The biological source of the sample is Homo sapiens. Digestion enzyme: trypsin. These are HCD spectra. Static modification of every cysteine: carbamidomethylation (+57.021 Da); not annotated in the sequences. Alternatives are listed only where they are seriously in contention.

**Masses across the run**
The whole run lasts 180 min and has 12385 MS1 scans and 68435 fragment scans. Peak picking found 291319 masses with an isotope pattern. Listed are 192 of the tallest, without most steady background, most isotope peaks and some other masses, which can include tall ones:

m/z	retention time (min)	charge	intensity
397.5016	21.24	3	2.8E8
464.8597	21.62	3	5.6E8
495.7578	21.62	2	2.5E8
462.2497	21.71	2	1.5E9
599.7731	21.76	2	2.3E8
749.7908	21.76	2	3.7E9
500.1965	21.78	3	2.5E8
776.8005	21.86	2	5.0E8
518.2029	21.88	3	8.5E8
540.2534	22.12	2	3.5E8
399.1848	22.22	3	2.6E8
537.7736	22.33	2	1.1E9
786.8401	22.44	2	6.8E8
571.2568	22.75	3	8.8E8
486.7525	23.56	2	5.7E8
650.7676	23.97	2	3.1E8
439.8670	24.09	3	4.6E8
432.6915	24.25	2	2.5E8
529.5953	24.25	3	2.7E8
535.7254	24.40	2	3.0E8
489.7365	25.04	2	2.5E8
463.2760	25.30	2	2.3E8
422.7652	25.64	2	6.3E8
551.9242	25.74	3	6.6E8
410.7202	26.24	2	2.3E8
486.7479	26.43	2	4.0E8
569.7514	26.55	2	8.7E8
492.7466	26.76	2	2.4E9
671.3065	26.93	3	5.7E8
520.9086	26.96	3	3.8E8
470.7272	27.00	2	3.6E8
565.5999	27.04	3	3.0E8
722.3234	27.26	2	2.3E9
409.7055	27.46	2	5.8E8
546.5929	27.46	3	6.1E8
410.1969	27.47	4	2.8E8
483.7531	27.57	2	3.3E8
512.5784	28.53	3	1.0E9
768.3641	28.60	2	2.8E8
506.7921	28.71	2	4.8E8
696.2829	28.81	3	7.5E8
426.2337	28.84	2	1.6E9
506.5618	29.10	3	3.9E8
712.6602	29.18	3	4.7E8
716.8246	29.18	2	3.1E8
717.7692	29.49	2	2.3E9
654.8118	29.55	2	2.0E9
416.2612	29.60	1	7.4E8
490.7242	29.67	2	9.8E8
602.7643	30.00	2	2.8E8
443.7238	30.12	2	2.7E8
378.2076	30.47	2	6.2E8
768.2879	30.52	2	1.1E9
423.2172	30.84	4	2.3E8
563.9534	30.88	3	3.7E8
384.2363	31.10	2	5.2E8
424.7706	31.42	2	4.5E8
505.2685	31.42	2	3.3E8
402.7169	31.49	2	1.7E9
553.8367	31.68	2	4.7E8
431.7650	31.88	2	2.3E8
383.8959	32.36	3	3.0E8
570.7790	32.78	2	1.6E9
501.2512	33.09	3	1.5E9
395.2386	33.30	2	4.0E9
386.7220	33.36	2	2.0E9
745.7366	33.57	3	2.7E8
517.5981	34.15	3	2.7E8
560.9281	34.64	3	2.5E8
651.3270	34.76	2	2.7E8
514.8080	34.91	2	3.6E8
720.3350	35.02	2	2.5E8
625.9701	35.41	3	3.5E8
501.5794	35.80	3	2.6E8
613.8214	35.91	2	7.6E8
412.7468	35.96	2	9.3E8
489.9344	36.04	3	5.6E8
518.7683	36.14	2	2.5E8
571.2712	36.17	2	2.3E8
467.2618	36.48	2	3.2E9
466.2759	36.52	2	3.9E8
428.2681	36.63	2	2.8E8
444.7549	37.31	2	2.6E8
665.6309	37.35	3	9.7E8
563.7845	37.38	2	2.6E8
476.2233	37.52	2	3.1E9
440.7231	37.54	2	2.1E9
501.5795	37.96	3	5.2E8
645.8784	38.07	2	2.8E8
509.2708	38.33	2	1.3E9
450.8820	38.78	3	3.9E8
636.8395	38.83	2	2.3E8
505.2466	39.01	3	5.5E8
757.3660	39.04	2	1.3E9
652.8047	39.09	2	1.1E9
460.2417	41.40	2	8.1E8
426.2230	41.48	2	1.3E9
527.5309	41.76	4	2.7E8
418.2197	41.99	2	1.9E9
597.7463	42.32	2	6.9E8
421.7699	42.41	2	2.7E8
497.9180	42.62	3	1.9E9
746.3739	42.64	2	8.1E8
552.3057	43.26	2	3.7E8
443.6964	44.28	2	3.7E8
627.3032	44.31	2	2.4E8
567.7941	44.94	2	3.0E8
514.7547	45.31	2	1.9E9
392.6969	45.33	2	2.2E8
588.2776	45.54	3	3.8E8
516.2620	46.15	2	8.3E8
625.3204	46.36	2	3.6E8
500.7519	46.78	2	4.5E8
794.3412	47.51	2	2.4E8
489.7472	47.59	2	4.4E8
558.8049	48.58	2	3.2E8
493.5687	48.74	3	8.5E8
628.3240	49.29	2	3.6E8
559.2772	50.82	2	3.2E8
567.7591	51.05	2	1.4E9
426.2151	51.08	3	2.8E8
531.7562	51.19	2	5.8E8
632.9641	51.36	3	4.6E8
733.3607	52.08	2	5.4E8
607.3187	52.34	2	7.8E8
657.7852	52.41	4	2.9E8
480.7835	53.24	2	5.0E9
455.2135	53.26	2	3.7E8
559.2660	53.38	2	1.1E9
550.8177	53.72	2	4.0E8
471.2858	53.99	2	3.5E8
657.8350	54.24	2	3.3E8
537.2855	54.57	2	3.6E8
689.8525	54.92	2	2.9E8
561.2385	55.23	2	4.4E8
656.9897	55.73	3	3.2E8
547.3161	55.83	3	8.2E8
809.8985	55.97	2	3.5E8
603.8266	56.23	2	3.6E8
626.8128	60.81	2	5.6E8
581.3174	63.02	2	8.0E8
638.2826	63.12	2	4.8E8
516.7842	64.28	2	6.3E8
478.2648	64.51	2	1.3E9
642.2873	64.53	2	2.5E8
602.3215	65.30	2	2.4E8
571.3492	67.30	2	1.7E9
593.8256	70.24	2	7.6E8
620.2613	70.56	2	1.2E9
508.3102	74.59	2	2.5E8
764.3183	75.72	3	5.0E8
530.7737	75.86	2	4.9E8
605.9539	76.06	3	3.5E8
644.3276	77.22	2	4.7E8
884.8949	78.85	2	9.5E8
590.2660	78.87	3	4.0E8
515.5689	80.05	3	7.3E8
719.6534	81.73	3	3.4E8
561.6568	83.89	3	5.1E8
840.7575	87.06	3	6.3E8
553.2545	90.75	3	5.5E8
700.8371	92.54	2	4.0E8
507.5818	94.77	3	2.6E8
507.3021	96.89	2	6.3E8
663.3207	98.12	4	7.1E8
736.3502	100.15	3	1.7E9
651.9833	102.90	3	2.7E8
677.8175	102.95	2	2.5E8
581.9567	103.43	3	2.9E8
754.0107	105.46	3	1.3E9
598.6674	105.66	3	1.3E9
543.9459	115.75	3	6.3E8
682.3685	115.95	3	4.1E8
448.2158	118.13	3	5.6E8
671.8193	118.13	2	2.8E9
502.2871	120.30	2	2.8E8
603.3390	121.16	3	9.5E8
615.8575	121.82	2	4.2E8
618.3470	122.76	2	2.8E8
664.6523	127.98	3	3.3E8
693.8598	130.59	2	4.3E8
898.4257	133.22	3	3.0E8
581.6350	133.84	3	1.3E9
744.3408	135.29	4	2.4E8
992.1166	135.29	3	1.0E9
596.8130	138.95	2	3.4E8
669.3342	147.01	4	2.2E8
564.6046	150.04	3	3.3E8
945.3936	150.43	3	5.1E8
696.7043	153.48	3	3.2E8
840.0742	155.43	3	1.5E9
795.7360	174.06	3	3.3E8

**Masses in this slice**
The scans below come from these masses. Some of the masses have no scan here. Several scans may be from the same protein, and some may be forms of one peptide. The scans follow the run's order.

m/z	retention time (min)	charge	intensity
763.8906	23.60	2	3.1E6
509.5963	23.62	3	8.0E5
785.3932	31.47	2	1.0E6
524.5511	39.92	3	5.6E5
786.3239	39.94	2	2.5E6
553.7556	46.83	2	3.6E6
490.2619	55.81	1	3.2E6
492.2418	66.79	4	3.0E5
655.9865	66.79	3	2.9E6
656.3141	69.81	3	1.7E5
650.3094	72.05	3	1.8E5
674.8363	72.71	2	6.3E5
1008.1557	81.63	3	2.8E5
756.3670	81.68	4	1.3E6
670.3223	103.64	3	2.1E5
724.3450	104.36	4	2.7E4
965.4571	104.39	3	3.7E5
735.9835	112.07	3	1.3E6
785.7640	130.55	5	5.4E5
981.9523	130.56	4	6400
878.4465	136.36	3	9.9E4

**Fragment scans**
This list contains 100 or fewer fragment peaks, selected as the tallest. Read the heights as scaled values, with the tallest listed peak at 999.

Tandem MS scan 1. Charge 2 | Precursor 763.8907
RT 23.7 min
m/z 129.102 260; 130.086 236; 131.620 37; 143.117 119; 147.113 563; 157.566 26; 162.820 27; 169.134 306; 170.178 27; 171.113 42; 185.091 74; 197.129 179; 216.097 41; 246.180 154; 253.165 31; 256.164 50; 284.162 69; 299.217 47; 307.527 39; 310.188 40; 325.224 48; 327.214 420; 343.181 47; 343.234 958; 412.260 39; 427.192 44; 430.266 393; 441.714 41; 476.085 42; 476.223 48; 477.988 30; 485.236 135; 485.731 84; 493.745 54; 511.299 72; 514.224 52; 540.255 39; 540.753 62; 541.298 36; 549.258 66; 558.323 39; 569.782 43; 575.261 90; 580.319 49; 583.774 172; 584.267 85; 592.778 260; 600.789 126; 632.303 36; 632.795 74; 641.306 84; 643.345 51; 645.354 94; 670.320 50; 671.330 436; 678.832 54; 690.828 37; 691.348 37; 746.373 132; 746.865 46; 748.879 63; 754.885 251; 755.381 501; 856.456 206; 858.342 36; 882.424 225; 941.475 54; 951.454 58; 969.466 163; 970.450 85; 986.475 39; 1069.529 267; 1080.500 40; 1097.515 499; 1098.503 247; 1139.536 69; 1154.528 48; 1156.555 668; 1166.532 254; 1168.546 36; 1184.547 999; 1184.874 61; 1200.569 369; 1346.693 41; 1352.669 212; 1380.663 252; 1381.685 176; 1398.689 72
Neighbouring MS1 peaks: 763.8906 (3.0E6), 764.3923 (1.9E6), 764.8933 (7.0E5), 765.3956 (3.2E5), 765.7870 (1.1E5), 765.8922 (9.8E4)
Peak assignments: y1+ 147.113, y2+ 246.180, y3+ 343.234, y4+ 430.266, y5+ 558.323, y6+ 645.354, y8+ 856.456, y11+ 1200.569, y11++ 600.789, y12++ 678.832, b2+ 171.113, b3+ 327.214, b5+ 511.299, b6+ 671.330, b8+ 882.424, b8++ 441.714, b9+ 969.466, b9++ 485.236, b10+ 1097.515, b10++ 549.258, b11+ 1184.547, b11++ 592.778, b12++ 641.306, b13+ 1380.663, b13++ 690.828, y1-H2O+ 129.102, y1-NH3+ 130.086, y3-H2O+ 325.224, y4-H2O+ 412.260, y5-NH3+ 541.298, y12-NH3++ 670.320, b3-NH3+ 310.188, b9-H2O+ 951.454, b9-H2O++ 476.223, b10-NH3+ 1080.500, b10-H2O++ 540.255, b10-NH3++ 540.753, b11-H2O+ 1166.532, b11-H2O++ 583.774, b11-NH3++ 584.267, b12-H2O++ 632.303, b12-NH3++ 632.795, a2+ 143.117, a3+ 299.217, a11+ 1156.555, a13+ 1352.669, prec-H2O++ 754.885, prec-NH3++ 755.381, internal PV-CO 169.134, internal PS 185.091, internal PV 197.129, internal SQ 216.097, internal SPV 284.162, internal PNSQ 427.192, internal PNSQS 514.224
Candidates, best first: {"GLRPSCPNSQSPVK": "firm"}

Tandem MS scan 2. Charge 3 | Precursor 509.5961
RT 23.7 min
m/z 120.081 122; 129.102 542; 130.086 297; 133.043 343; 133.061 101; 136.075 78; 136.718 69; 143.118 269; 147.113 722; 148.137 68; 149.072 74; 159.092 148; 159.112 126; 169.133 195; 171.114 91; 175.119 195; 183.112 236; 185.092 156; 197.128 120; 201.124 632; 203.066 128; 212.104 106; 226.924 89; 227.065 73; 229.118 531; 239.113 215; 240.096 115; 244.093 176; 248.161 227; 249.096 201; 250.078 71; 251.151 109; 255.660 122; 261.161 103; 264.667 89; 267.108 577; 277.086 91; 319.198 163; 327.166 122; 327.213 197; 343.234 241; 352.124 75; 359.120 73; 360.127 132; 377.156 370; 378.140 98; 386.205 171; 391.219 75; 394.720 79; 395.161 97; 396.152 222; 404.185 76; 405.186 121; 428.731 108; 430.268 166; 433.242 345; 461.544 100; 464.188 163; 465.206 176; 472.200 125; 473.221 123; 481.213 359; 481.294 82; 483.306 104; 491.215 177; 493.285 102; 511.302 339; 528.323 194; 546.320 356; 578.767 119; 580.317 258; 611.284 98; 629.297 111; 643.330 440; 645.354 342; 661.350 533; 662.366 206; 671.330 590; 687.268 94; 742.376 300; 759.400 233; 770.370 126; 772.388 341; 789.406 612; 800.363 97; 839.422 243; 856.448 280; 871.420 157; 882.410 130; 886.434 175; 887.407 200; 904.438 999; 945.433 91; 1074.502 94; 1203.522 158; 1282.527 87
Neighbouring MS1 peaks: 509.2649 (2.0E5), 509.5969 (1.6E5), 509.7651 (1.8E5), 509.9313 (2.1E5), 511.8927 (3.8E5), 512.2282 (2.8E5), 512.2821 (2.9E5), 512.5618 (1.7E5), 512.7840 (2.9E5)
The same neutral mass as scan 1, at another charge and at about the same time. The peaks in common include scan 1's b5+, b6+, b8+, y1+, y3+, y4+, y6+ and y8+.
Peak assignments: y1+ 147.113, y3+ 343.234, y4+ 430.268, y6+ 645.354, y7+ 759.400, y8+ 856.448, y8++ 428.731, b2+ 171.114, b3+ 327.213, b5+ 511.302, b6+ 671.330, b8+ 882.410, y1-H2O+ 129.102, y1-NH3+ 130.086, y7-NH3+ 742.376, y8-NH3+ 839.422, b5-H2O+ 493.285, b6-H2O++ 327.166, a2+ 143.118, a5+ 483.306, a6+ 643.330, imm(C(cam)) 133.043
Candidates, best first: {"GLRPSCPNSQSPVK": "firm"}

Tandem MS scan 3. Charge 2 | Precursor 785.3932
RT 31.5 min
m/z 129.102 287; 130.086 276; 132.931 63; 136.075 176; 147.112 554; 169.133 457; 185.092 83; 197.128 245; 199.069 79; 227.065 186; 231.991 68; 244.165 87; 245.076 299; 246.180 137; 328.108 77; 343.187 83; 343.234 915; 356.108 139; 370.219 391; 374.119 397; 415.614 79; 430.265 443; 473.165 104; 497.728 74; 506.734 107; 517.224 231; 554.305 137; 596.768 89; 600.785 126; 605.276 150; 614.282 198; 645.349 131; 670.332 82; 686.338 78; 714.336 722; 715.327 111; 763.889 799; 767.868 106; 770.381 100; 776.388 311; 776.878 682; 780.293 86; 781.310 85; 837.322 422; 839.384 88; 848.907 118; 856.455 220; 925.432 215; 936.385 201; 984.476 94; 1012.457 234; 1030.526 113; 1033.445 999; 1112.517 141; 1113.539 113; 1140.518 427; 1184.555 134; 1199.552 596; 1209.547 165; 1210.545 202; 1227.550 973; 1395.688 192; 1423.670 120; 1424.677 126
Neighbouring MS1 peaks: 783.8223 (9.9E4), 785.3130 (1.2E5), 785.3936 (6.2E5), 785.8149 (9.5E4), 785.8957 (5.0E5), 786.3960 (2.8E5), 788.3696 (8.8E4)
Against scan 1, this peptide measures about 43.00 Da heavier. Recurring here: that scan's y1+, y2+, y3+, y4+, y6+, y8+ and y11++. Moved by the same mass: that scan's b3+ to 370.219, b5+ to 554.305, b6+ to 714.336, b8+ to 925.432, b9+ to 1012.457.
Peak assignments: y1+ 147.112, y2+ 246.180, y3+ 343.234, y4+ 430.265, y6+ 645.349, y8+ 856.455, y11++ 600.785, b3+ 370.219, b5+ 554.305, b6+ 714.336, b8+ 925.432, b9+ 1012.457, b9++ 506.734, b10+ 1140.518, b11+ 1227.550, b11++ 614.282, b13+ 1423.670, y1-H2O+ 129.102, y1-NH3+ 130.086, b9-H2O++ 497.728, b11-H2O+ 1209.547, b11-H2O++ 605.276, a6+ 686.338, a10+ 1112.517, a11+ 1199.552, prec-H2O++ 776.388, prec-NH3++ 776.878, internal PV-CO 169.133, internal PS 185.092, internal PV 197.128, b11-H2O+ 13C 1210.545, b13+ 13C 1424.677
Candidates, best first: {"[Carbamyl]-GLRPSCPNSQSPVK": "fair"}

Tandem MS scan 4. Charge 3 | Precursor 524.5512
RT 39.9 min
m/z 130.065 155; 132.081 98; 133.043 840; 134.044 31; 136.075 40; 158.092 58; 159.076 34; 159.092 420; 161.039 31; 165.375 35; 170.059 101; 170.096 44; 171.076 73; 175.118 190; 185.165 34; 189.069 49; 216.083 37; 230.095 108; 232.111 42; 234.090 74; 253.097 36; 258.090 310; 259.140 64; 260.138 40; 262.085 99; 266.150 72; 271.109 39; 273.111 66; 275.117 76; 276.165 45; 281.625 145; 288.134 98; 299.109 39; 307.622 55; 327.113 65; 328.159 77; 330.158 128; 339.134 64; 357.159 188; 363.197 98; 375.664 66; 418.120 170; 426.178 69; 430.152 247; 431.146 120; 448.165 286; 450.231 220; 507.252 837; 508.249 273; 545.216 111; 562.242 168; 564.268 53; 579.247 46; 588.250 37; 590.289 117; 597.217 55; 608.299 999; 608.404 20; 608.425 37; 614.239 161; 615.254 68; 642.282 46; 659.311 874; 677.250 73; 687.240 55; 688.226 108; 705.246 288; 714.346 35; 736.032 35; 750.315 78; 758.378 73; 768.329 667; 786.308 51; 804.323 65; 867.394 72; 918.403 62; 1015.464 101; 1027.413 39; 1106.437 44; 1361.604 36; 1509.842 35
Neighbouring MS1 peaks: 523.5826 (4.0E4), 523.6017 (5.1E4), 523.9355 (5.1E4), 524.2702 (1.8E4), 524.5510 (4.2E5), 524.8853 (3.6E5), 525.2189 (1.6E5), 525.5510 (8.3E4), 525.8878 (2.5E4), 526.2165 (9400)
Peak assignments: y1+ 175.118, y2+ 276.165, y3+ 363.197, y4+ 450.231, y5+ 507.252, y6+ 608.299, y7+ 768.329, y8+ 867.394, b2+ 288.134, b3+ 448.165, b4+ 545.216, b5+ 705.246, b6+ 804.323, y1-NH3+ 158.092, y2-NH3+ 259.140, y6-H2O+ 590.289, y7-H2O+ 750.315, y7-H2O++ 375.664, b3-H2O+ 430.152, b5-H2O+ 687.240, b6-H2O+ 786.308, a2+ 260.138, a5+ 677.250, internal TG 159.076, internal CP-CO 230.095, internal TC-CO 234.090, internal CP 258.090, internal TC 262.085, internal PCV 357.159, internal CPC 418.120, imm(C(cam)) 133.043, imm(W) 159.092, imm(C(cam)) 13C 134.044
Candidates, best first: {"WTCPCVCTGSSTR": "firm"}

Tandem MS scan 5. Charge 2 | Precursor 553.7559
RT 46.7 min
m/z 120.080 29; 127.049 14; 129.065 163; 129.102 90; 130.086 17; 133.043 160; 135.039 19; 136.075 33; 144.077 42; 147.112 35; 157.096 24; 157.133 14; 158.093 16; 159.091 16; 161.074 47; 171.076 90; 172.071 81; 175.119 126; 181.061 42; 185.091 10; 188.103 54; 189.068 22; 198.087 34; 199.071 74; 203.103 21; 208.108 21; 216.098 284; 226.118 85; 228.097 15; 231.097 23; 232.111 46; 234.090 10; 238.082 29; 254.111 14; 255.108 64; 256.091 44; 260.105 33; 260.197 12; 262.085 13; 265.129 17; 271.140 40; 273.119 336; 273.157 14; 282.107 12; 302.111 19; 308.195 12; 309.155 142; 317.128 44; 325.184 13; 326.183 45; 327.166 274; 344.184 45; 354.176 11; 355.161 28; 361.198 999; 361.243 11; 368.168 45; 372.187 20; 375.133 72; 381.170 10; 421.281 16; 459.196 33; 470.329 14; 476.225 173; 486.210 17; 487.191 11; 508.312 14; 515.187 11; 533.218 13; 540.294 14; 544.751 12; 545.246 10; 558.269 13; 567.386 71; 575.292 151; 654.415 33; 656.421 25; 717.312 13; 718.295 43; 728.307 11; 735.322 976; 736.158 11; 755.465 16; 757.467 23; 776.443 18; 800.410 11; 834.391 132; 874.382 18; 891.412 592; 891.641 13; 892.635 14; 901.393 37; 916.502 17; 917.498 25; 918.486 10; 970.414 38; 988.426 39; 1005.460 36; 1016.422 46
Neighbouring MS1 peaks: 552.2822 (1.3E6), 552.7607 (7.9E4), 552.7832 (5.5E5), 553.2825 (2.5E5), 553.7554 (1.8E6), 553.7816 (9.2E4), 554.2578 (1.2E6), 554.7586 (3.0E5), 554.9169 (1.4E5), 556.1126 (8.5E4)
Peak assignments: y1+ 175.119, y2+ 361.198, y3+ 476.225, y4+ 575.292, y5+ 735.322, y5++ 368.168, y6+ 834.391, y7+ 891.412, y8+ 1005.460, b2+ 216.098, b3+ 273.119, b4+ 372.187, y1-NH3+ 158.093, y3-NH3+ 459.196, y4-NH3+ 558.269, y5-H2O+ 717.312, y5-NH3+ 718.295, y7-NH3+ 874.382, y8-NH3+ 988.426, b2-H2O+ 198.087, b2-NH3+ 199.071, b3-H2O+ 255.108, b3-NH3+ 256.091, b4-H2O+ 354.176, b4-NH3+ 355.161, b5-NH3+ 515.187, b7-H2O+ 728.307, a2+ 188.103, prec-H2O++ 544.751, prec-NH3++ 545.246, internal GV-CO 129.102, internal NG-CO 144.077, internal GV 157.096, internal NG 172.071, internal VC-CO 232.111, internal VC 260.105, internal NGV 271.140, internal DW 302.111, internal GVC 317.128, internal CVD 375.133, imm(C(cam)) 133.043, imm(W) 159.091
Candidates, best first: {"TNGVCVDWR": "firm"}
Likely interfering peptide: GMCTSPPLIK [z=2] - y1+ 147.112, b2+ 189.068, y2+ 260.197, y4+ 470.329, y5+ 567.386, y6+ 654.415, y7+ 755.465

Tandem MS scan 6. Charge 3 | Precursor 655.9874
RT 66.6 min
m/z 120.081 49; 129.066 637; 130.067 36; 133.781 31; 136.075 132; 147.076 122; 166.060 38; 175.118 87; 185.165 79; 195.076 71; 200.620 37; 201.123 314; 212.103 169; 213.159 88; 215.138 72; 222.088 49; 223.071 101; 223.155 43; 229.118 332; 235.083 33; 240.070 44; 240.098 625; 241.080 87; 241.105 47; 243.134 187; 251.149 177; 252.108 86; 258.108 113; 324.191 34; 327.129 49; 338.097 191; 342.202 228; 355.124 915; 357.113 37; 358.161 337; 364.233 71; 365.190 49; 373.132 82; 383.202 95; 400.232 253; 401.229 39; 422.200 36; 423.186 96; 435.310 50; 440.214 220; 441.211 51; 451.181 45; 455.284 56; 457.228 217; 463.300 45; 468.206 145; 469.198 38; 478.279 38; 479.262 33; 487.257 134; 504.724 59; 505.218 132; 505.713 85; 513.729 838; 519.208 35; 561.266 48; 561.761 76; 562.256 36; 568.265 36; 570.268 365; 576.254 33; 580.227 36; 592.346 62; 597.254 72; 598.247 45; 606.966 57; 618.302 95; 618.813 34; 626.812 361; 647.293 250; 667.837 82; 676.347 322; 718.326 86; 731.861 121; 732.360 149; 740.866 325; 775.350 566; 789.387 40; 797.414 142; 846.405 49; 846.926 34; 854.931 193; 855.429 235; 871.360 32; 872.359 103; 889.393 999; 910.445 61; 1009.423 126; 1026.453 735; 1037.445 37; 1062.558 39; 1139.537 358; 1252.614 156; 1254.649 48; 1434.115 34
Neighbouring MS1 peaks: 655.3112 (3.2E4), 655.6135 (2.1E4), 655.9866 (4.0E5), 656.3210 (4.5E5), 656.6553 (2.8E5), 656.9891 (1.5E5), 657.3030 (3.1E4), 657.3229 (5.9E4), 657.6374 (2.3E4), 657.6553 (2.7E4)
Peak assignments: y1+ 175.118, y4+ 400.232, y4++ 200.620, y5+ 487.257, y6+ 647.293, y7+ 718.326, y8+ 775.350, y9+ 889.393, y10+ 1026.453, y10++ 513.729, y11+ 1139.537, y11++ 570.268, y12+ 1252.614, y12++ 626.812, y13++ 676.347, y14++ 740.866, y15++ 797.414, y16++ 854.931, b2+ 258.108, b3+ 373.132, y4-NH3+ 383.202, y9-NH3+ 872.359, y10-NH3+ 1009.423, y10-H2O++ 504.724, y10-NH3++ 505.218, y11-H2O++ 561.266, y11-NH3++ 561.761, y12-NH3++ 618.302, y13-NH3++ 667.837, y14-H2O++ 731.861, y14-NH3++ 732.360, y16-NH3++ 846.405, y17-NH3++ 910.445, b2-H2O+ 240.098, b2-NH3+ 241.080, b3-H2O+ 355.124, b4-H2O+ 468.206, b4-NH3+ 469.198, b5-H2O+ 597.254, internal GA 129.066, internal VI-CO 185.165, internal DL-CO 201.123, internal VI 213.159, internal LE-CO 215.138, internal LH-CO 223.155, internal DL 229.118, internal LE 243.134, internal LH 251.149, internal HN 252.108, internal LEV-H2O 324.191, internal LEV 342.202, internal DLE 358.161, internal ILH 364.233, internal LHN 365.190, internal LEVI 455.284, internal DLEV 457.228, internal VILH 463.300, internal ILHN 478.279, internal GA 13C 130.067, y16++ 13C 855.429
Candidates, best first: {"EQDLEVILHNGACSPGAR": "firm"}

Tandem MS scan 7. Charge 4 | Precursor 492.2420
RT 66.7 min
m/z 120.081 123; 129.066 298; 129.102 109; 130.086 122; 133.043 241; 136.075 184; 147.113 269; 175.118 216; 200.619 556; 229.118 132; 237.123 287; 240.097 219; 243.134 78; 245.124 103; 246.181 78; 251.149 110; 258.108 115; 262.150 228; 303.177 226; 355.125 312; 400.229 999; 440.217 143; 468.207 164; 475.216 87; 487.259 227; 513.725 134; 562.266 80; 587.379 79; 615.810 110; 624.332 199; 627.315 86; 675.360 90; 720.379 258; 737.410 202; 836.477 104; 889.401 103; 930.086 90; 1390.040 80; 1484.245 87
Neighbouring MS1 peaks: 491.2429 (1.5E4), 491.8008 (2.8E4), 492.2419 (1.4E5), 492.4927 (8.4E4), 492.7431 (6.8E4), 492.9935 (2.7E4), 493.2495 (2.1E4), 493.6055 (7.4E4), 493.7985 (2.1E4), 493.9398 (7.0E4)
Same neutral mass as scan 6, at another charge and at about the same time. Recurring here: that scan's b2+, y1+, y4+, y4++, y5+, y9+ and y10++.
Peak assignments: y1+ 175.118, y3+ 303.177, y4+ 400.229, y4++ 200.619, y5+ 487.259, y9+ 889.401, y10++ 513.725, b2+ 258.108, b2-H2O+ 240.097, b3-H2O+ 355.125, b4-H2O+ 468.207, b11-H2O++ 615.810, internal GA 129.066, internal DL 229.118, internal LE 243.134, internal LH 251.149, imm(C(cam)) 133.043
Candidates, best first: {"EQDLEVILHNGACSPGAR": "good"}

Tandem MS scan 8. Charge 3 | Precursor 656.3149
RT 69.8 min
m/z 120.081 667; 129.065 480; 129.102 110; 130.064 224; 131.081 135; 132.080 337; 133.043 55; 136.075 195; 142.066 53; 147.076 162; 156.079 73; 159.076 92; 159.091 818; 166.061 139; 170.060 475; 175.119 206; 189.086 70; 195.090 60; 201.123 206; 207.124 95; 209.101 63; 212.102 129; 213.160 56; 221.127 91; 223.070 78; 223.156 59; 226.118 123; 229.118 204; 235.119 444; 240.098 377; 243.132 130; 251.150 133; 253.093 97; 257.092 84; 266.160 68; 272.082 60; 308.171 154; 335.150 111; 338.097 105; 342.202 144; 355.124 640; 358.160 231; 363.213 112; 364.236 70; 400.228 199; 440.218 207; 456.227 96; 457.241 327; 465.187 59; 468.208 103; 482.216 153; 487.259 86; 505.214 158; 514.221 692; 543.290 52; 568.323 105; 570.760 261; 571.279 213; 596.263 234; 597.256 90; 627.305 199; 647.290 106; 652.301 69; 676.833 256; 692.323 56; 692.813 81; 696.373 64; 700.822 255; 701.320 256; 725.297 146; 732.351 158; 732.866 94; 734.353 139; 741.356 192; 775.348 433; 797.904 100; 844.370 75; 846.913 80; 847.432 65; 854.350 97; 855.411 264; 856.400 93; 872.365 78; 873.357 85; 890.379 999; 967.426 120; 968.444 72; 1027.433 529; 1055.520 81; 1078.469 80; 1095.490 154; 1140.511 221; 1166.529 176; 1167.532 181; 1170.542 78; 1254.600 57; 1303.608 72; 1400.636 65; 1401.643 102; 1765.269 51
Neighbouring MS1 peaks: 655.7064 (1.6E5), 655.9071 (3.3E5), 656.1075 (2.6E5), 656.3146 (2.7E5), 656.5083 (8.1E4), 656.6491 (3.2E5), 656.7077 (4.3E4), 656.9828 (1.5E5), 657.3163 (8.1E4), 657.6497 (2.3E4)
Compared with scan 6, the neutral mass is about 0.98 Da heavier. The peaks in common include scan 6's y1+, y4+, y5+, y6+ and y8+. Shifted by that mass, divided by the ion's charge: that scan's y9+ to 890.379, y10+ to 1027.433, y10++ to 514.221, y11+ to 1140.511, y11++ to 570.760.
Peak assignments: y1+ 175.119, y4+ 400.228, y5+ 487.259, y6+ 647.290, y8+ 775.348, y9+ 890.379, y10+ 1027.433, y10++ 514.221, y11+ 1140.511, y11++ 570.760, y12++ 627.305, y13++ 676.833, y14++ 741.356, y15++ 797.904, y16++ 855.411, y9-H2O+ 872.365, y9-NH3+ 873.357, y10-H2O++ 505.214, y14-H2O++ 732.351, y16-NH3++ 846.913, b2-H2O+ 240.098, b3-H2O+ 355.124, b4-H2O+ 468.208, b5-H2O+ 597.256, b12-NH3+ 1303.608, b12-NH3++ 652.301, internal PGA 226.118, internal LEV 342.202, internal DLE 358.160, imm(C(cam)) 133.043
Candidates, best first: {"EQDLEVILHN[Deamidated]GACSPGAR": "firm"}

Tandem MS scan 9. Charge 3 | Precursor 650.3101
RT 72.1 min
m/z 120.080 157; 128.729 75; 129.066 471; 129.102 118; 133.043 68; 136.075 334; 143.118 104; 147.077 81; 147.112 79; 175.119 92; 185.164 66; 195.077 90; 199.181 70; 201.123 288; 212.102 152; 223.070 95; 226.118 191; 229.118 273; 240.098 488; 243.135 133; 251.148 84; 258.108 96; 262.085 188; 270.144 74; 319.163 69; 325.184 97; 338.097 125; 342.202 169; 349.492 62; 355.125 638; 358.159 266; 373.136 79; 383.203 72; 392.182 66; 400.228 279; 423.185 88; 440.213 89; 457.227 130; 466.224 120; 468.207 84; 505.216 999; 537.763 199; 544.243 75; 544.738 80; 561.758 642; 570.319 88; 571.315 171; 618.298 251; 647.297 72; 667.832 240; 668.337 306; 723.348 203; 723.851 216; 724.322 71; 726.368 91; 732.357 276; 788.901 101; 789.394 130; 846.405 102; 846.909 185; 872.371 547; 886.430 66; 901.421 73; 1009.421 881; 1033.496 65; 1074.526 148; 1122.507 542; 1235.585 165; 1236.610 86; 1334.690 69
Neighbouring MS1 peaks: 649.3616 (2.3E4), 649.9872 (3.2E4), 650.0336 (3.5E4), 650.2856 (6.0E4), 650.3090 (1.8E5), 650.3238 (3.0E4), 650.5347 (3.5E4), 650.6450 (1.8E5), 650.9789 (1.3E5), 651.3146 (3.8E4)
Compared with scan 7, the neutral mass is about 17.03 Da lighter. The peaks in common include that scan's b2+, y1+ and y4+. Shifted by that mass, divided by the ion's charge: scan 7's y9+ to 872.371, y10++ to 505.216.
Peak assignments: y1+ 175.119, y4+ 400.228, y6+ 647.297, y9+ 872.371, y10+ 1009.421, y10++ 505.216, y11+ 1122.507, y11++ 561.758, y12+ 1235.585, y12++ 618.298, y13++ 667.832, y14++ 732.357, y15++ 788.901, y16++ 846.405, b2+ 258.108, b3+ 373.136, y4-NH3+ 383.203, y14-H2O++ 723.348, y14-NH3++ 723.851, y17-H2O++ 901.421, b2-H2O+ 240.098, b3-H2O+ 355.125, b4-H2O+ 468.207, internal GA 129.066, internal DL-CO 201.123, internal PGA 226.118, internal DL 229.118, internal LE 243.135, internal LH 251.148, internal LEV 342.202, internal DLE 358.159, internal DLEV 457.227, imm(C(cam)) 133.043, y13++ 13C 668.337, y16++ 13C 846.909
Candidates, best first: {"EQDLEVILHN[Ammonia-loss]GACSPGAR": "fair"}

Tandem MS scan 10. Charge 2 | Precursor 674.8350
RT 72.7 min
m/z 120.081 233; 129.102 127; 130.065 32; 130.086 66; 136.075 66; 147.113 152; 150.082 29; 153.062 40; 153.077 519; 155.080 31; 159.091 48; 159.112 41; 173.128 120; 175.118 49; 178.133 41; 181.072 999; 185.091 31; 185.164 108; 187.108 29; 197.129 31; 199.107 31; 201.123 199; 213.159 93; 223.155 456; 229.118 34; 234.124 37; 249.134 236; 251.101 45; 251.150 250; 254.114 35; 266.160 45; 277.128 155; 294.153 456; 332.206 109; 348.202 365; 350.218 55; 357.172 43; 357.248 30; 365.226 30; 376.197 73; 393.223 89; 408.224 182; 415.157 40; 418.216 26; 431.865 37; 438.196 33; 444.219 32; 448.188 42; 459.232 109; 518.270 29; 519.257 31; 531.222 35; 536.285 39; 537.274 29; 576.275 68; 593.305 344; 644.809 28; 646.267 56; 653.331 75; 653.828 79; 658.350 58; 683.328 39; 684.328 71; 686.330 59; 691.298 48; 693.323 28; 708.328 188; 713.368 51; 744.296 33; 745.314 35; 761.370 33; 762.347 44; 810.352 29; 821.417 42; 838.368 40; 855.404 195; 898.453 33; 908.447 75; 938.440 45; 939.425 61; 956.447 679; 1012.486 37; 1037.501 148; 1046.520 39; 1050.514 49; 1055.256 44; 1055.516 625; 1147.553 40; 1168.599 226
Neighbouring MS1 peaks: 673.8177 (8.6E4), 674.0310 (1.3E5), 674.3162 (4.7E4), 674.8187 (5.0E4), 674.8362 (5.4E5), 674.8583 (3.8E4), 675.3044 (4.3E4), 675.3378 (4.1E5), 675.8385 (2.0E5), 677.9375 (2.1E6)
Peak assignments: y1+ 147.113, y3+ 408.224, y4+ 536.285, y5+ 593.305, y6+ 708.328, y7+ 855.404, y8+ 956.447, y9+ 1055.516, y10+ 1168.599, b1+ 181.072, b2+ 294.153, b3+ 393.223, y1-H2O+ 129.102, y1-NH3+ 130.086, y4-H2O+ 518.270, y4-NH3+ 519.257, y5-NH3+ 576.275, y6-NH3+ 691.298, y7-NH3+ 838.368, y8-H2O+ 938.440, y8-NH3+ 939.425, y9-H2O+ 1037.501, a1+ 153.077, a2+ 266.160, a3+ 365.226, internal VT-CO 173.128, internal IV-CO 185.164, internal VT 201.123, internal IV 213.159, internal DGQN 415.157, imm(F) 120.081
Candidates, best first: {"[Carbamyl]-HIVTFDGQNFK": "good"}

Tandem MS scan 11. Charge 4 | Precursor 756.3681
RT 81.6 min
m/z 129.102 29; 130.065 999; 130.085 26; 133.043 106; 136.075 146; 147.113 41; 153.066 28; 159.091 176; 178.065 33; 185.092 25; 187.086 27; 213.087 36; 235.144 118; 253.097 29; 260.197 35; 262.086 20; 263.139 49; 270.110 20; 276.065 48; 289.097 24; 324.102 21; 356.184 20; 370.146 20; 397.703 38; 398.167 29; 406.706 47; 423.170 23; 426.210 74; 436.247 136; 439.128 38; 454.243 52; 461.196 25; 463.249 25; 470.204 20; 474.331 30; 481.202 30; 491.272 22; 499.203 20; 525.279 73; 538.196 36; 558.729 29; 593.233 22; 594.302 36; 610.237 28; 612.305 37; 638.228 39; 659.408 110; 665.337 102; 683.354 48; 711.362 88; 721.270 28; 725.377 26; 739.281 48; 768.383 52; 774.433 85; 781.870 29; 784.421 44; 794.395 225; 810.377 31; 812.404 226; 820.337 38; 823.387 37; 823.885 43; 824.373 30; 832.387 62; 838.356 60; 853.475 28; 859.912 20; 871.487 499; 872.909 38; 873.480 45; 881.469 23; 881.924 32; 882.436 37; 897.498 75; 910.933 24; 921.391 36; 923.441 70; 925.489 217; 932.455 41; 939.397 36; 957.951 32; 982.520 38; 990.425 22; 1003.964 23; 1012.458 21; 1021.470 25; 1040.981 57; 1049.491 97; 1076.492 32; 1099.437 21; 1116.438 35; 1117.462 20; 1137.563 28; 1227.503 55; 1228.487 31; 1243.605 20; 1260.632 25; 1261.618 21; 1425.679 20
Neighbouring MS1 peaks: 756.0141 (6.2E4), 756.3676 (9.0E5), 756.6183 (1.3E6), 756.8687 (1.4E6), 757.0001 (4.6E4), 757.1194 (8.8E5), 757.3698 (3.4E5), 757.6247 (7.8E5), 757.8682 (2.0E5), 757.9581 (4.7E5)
Peak assignments: y1+ 147.113, y2+ 260.197, y4+ 474.331, y6+ 659.408, y7+ 774.433, y8+ 871.487, y8++ 436.247, y11+ 1260.632, y18++ 1049.491, b4+ 426.210, b5+ 525.279, b5++ 263.139, b6+ 711.362, b6++ 356.184, b7+ 812.404, b7++ 406.706, b8+ 925.489, b8++ 463.249, b10+ 1137.563, b12+ 1425.679, b13++ 781.870, b14++ 832.387, b15++ 881.924, b16++ 932.455, b17++ 1012.458, b18++ 1076.492, y1-H2O+ 129.102, y1-NH3+ 130.085, y8-H2O+ 853.475, y9-NH3+ 982.520, y9-H2O++ 491.272, y11-NH3+ 1243.605, y18-NH3++ 1040.981, b7-H2O+ 794.395, b7-H2O++ 397.703, b8-H2O++ 454.243, b14-H2O++ 823.387, b14-NH3++ 823.885, b15-H2O++ 872.909, b16-H2O++ 923.441, b17-NH3++ 1003.964, a8+ 897.498, internal PD-CO 185.092, internal PD 213.087, internal TC 262.086, internal PGD 270.110, internal QC 289.097, internal QPDG 398.167, internal PDQCHT 739.281, imm(C(cam)) 133.043, imm(W) 159.091
Candidates, best first: {"RPGDVWTLPDQCHTVTCQPDGQTLLK": "firm"}

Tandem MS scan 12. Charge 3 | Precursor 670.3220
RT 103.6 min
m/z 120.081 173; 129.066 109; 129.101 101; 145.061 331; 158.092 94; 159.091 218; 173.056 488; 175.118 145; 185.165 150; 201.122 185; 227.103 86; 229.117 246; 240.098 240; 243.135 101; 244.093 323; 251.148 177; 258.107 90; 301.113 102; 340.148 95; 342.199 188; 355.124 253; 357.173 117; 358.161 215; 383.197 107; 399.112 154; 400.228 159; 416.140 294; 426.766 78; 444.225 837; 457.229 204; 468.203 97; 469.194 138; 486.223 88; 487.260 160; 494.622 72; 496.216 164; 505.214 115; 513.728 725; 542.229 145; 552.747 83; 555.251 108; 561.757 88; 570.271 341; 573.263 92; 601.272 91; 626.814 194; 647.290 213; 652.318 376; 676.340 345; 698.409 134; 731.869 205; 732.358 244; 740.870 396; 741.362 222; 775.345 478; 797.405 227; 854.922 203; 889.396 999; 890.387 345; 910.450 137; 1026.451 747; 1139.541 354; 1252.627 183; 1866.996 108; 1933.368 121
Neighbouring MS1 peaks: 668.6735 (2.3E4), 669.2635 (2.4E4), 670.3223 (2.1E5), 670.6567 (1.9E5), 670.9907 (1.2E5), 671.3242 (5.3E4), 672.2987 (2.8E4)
Relative to scan 6, the neutral mass is about 43.00 Da heavier. The peaks in common include scan 6's y11+, y11++, y12+, y12++, y13++, y14++, y15++ and y16++. Moved by the same mass: that scan's b2+ to 301.113, b3+ to 416.140.
Peak assignments: y1+ 175.118, y4+ 400.228, y5+ 487.260, y6+ 647.290, y8+ 775.345, y9+ 889.396, y10+ 1026.451, y10++ 513.728, y11+ 1139.541, y11++ 570.271, y12+ 1252.627, y12++ 626.814, y13++ 676.340, y14++ 740.870, y15++ 797.405, y16++ 854.922, b1+ 173.056, b2+ 301.113, b3+ 416.140, y1-NH3+ 158.092, y4-NH3+ 383.197, y10-NH3++ 505.214, y11-NH3++ 561.757, y14-H2O++ 731.869, y14-NH3++ 732.358, b3-NH3+ 399.112, a1+ 145.061, internal GA 129.066, internal DL-CO 201.122, internal DL 229.117, internal LE 243.135, internal QD 244.093, internal LH 251.148, internal DLE-H2O 340.148, internal LEV 342.199, internal QDL 357.173, internal DLE 358.161, internal DLEV 457.229
Candidates, best first: {"[Carbamyl]-EQDLEVILHNGACSPGAR": "good"}

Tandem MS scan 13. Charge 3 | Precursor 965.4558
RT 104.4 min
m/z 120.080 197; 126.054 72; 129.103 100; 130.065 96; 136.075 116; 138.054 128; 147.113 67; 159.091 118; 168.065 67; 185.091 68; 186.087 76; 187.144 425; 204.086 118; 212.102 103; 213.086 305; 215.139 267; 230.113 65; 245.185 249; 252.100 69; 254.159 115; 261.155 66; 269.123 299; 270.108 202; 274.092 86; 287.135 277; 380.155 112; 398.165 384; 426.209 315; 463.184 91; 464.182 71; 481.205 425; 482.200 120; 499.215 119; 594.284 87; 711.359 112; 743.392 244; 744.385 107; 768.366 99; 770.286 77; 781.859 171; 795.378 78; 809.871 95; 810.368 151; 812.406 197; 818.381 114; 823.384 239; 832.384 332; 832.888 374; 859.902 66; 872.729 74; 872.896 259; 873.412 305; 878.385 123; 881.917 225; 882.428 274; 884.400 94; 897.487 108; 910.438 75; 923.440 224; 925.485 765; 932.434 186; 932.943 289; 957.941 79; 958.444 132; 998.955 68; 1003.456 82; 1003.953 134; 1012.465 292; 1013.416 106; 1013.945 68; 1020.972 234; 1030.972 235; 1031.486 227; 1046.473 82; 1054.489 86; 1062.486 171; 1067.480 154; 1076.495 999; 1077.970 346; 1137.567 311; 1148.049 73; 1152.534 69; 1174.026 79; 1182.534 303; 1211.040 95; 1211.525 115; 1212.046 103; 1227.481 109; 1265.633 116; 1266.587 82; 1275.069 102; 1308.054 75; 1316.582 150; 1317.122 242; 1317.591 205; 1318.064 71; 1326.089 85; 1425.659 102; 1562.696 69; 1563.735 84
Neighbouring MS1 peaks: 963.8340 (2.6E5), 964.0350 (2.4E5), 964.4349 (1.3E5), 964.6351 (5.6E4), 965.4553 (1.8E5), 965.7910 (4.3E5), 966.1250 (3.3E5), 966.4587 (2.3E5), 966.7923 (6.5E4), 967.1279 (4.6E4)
Relative to scan 11, this peptide measures about 128.10 Da lighter. The peaks in common include scan 11's b10+, b12+, b13++, b14++, b15++, b16++, b17++ and b18++. Moved by the same mass: scan 11's y8+ to 743.392 (y7+ here).
Peak assignments: y2+ 245.185, y7+ 743.392, y9+ 1031.486, b2+ 254.159, b4+ 426.209, b6+ 711.359, b7+ 812.406, b8+ 925.485, b10+ 1137.567, b11+ 1265.633, b12+ 1425.659, b13+ 1562.696, b13++ 781.859, b14++ 832.384, b15++ 881.917, b16++ 932.434, b17++ 1012.465, b18++ 1076.495, b20++ 1182.534, b21++ 1211.040, b22++ 1275.069, b7-NH3+ 795.378, b14-H2O++ 823.384, b15-NH3++ 873.412, b16-H2O++ 923.440, b17-H2O++ 1003.456, b17-NH3++ 1003.953, b18-H2O++ 1067.480, b20-NH3++ 1174.026, b23-H2O++ 1316.582, a8+ 897.487, internal PD-CO 185.091, internal GQ 186.087, internal TL-CO 187.144, internal QT-H2O 212.102, internal PD 213.086, internal TL 215.139, internal QT 230.113, internal GQT-H2O 269.123, internal PGD 270.108, internal GQT 287.135, internal QPDG 398.165, internal PDGQT 499.215, imm(W) 159.091, b14++ 13C 832.888, b16++ 13C 932.943
Candidates, best first: {"RPGDVWTLPDQCHTVTCQPDGQTLL": "firm"}

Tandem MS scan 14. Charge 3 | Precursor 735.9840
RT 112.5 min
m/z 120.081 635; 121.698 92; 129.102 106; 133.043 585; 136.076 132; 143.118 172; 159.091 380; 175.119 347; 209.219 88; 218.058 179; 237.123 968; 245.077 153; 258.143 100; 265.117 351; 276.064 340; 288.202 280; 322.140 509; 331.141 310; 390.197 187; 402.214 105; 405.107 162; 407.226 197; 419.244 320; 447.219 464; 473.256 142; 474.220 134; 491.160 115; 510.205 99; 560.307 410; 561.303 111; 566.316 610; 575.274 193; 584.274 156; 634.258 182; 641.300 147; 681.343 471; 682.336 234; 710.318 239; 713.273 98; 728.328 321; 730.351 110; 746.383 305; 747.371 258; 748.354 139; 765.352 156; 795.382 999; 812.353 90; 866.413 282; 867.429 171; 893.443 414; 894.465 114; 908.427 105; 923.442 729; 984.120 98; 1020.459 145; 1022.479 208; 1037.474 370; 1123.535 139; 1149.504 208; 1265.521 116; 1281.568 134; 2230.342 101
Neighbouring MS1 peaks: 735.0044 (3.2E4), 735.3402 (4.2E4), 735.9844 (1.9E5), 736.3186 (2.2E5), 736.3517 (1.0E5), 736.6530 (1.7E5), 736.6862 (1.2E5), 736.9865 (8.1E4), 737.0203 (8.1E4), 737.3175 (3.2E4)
Peak assignments: y1+ 175.119, y2+ 288.202, y3+ 419.244, y4+ 566.316, y5+ 681.343, y6+ 795.382, y7+ 866.413, y8+ 923.442, y9+ 1037.474, y11+ 1281.568, b2+ 265.117, b3+ 322.140, b7+ 765.352, y3-NH3+ 402.214, y9-NH3+ 1020.459, y10-NH3+ 1149.504, b6-H2O+ 634.258, a2+ 237.123, internal CG 218.058, internal DE 245.077, internal CD 276.064, internal GLC 331.141, internal CDE 405.107, imm(F) 120.081, imm(C(cam)) 133.043, imm(Y) 136.076
Candidates, best first: {"TYGLCGICDENGANDFMLR": "firm"}

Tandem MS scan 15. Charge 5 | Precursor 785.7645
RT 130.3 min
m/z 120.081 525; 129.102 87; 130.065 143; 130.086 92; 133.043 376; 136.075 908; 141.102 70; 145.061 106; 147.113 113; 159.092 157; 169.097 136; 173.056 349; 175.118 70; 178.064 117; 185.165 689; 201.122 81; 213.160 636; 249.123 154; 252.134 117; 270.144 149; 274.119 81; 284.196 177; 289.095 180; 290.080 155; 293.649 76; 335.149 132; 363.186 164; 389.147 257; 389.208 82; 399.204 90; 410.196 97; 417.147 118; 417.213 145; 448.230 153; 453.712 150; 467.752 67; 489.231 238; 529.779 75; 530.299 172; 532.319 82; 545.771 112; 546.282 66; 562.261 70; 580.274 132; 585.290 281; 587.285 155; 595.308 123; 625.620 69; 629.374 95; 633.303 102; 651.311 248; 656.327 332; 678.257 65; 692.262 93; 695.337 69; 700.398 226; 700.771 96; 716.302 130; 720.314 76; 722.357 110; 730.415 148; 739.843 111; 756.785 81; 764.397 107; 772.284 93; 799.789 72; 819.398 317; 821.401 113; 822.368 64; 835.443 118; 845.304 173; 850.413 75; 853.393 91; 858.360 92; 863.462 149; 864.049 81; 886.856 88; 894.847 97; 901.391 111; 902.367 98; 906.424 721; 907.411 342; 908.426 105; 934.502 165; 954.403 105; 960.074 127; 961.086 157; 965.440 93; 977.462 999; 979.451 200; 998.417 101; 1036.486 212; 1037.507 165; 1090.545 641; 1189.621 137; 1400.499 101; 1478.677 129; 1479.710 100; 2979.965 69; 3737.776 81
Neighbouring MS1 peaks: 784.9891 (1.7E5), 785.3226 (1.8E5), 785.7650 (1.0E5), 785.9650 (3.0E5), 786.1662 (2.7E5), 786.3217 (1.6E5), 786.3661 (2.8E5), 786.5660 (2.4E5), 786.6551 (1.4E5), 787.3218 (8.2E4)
Peak assignments: y1+ 175.118, y2+ 335.149, y3+ 448.230, y4+ 585.290, y5+ 656.327, y6+ 819.398, y6++ 410.196, y7+ 906.424, y7++ 453.712, y8+ 977.462, y8++ 489.231, y9+ 1090.545, y9++ 545.771, y10+ 1189.621, y10++ 595.308, y12+ 1478.677, y12++ 739.843, y21+++ 864.049, y23+++ 960.074, b2+ 213.160, b3+ 284.196, b7+ 700.398, b8+ 863.462, b9+ 934.502, y11-NH3++ 651.311, a2+ 185.165, internal AP-CO 141.102, internal AP 169.097, internal TF 249.123, internal PAT-H2O 252.134, internal PAT 270.144, internal IC 274.119, internal CQ 289.095, internal CE 290.080, internal VCE 389.147, internal PATF 417.213, internal PATFY 580.274, imm(F) 120.081, imm(C(cam)) 133.043, imm(Y) 136.075
Candidates, best first: {"VLAPATFYAICQQDSCHQEQVCEVIASYAHLCR": "firm"}

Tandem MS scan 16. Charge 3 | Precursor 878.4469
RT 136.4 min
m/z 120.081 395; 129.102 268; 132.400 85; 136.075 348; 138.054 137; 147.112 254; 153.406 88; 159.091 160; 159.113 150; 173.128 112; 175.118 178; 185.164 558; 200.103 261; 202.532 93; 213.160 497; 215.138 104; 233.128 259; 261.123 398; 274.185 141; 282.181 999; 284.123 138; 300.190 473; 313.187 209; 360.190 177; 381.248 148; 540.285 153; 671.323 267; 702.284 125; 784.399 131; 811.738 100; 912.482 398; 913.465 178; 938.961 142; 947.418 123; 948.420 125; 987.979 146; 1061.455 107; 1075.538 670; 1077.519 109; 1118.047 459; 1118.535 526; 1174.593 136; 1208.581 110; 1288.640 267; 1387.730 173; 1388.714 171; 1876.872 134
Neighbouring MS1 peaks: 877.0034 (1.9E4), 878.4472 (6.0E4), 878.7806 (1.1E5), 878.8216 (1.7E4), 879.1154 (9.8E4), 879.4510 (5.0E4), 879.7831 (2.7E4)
Peak assignments: y1+ 175.118, y2+ 274.185, y4+ 540.285, y5+ 671.323, y6+ 784.399, y8+ 912.482, y9+ 1075.538, y10+ 1174.593, y11+ 1288.640, y12+ 1387.730, y18++ 987.979, y20++ 1118.047, b2+ 213.160, b3+ 300.190, b3-H2O+ 282.181, b4-H2O+ 381.248, a2+ 185.164, internal PY-CO 233.128, internal PY 261.123, internal VNV 313.187, internal VPY 360.190, imm(Y) 136.075
Candidates, best first: {"LVSVPYVGGNMEVNVYGAIMHEVR": "firm"}

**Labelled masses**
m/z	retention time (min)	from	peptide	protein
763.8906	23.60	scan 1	GLRPSCPNSQSPVK	VWF
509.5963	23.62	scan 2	GLRPSCPNSQSPVK	VWF
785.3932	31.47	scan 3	[Carbamyl]-GLRPSCPNSQSPVK (uncertain)	VWF, if the peptide is right
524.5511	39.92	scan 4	WTCPCVCTGSSTR	VWF
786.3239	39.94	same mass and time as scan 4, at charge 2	WTCPCVCTGSSTR	VWF
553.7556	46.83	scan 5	TNGVCVDWR	VWF
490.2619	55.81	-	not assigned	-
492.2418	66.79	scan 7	EQDLEVILHNGACSPGAR	VWF
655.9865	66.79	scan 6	EQDLEVILHNGACSPGAR	VWF
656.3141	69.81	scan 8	EQDLEVILHN[Deamidated]GACSPGAR	VWF
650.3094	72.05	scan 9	EQDLEVILHN[Ammonia-loss]GACSPGAR (uncertain)	VWF, if the peptide is right
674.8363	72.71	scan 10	[Carbamyl]-HIVTFDGQNFK	VWF
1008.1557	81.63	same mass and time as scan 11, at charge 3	RPGDVWTLPDQCHTVTCQPDGQTLLK	VWF
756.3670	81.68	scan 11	RPGDVWTLPDQCHTVTCQPDGQTLLK	VWF
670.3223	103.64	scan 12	[Carbamyl]-EQDLEVILHNGACSPGAR	VWF
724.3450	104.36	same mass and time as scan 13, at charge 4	RPGDVWTLPDQCHTVTCQPDGQTLL	VWF
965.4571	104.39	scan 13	RPGDVWTLPDQCHTVTCQPDGQTLL	VWF
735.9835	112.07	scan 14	TYGLCGICDENGANDFMLR	VWF
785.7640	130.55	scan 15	VLAPATFYAICQQDSCHQEQVCEVIASYAHLCR	VWF
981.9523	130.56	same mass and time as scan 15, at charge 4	VLAPATFYAICQQDSCHQEQVCEVIASYAHLCR	VWF
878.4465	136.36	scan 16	LVSVPYVGGNMEVNVYGAIMHEVR	VWF

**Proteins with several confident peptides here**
- Scans 1, 2, 4, 5, 6, 7, 8, 10, 11, 12, 13, 14, 15 and 16: 10 peptides of von Willebrand factor (VWF, P04275). These scans cover residues 1888-1913, 1922-1935, 1944-1967, 1981-1998, 2028-2051, 2081-2099 and 2153-2194 of its 2813 residues. Scans 3 and 9 may belong here too.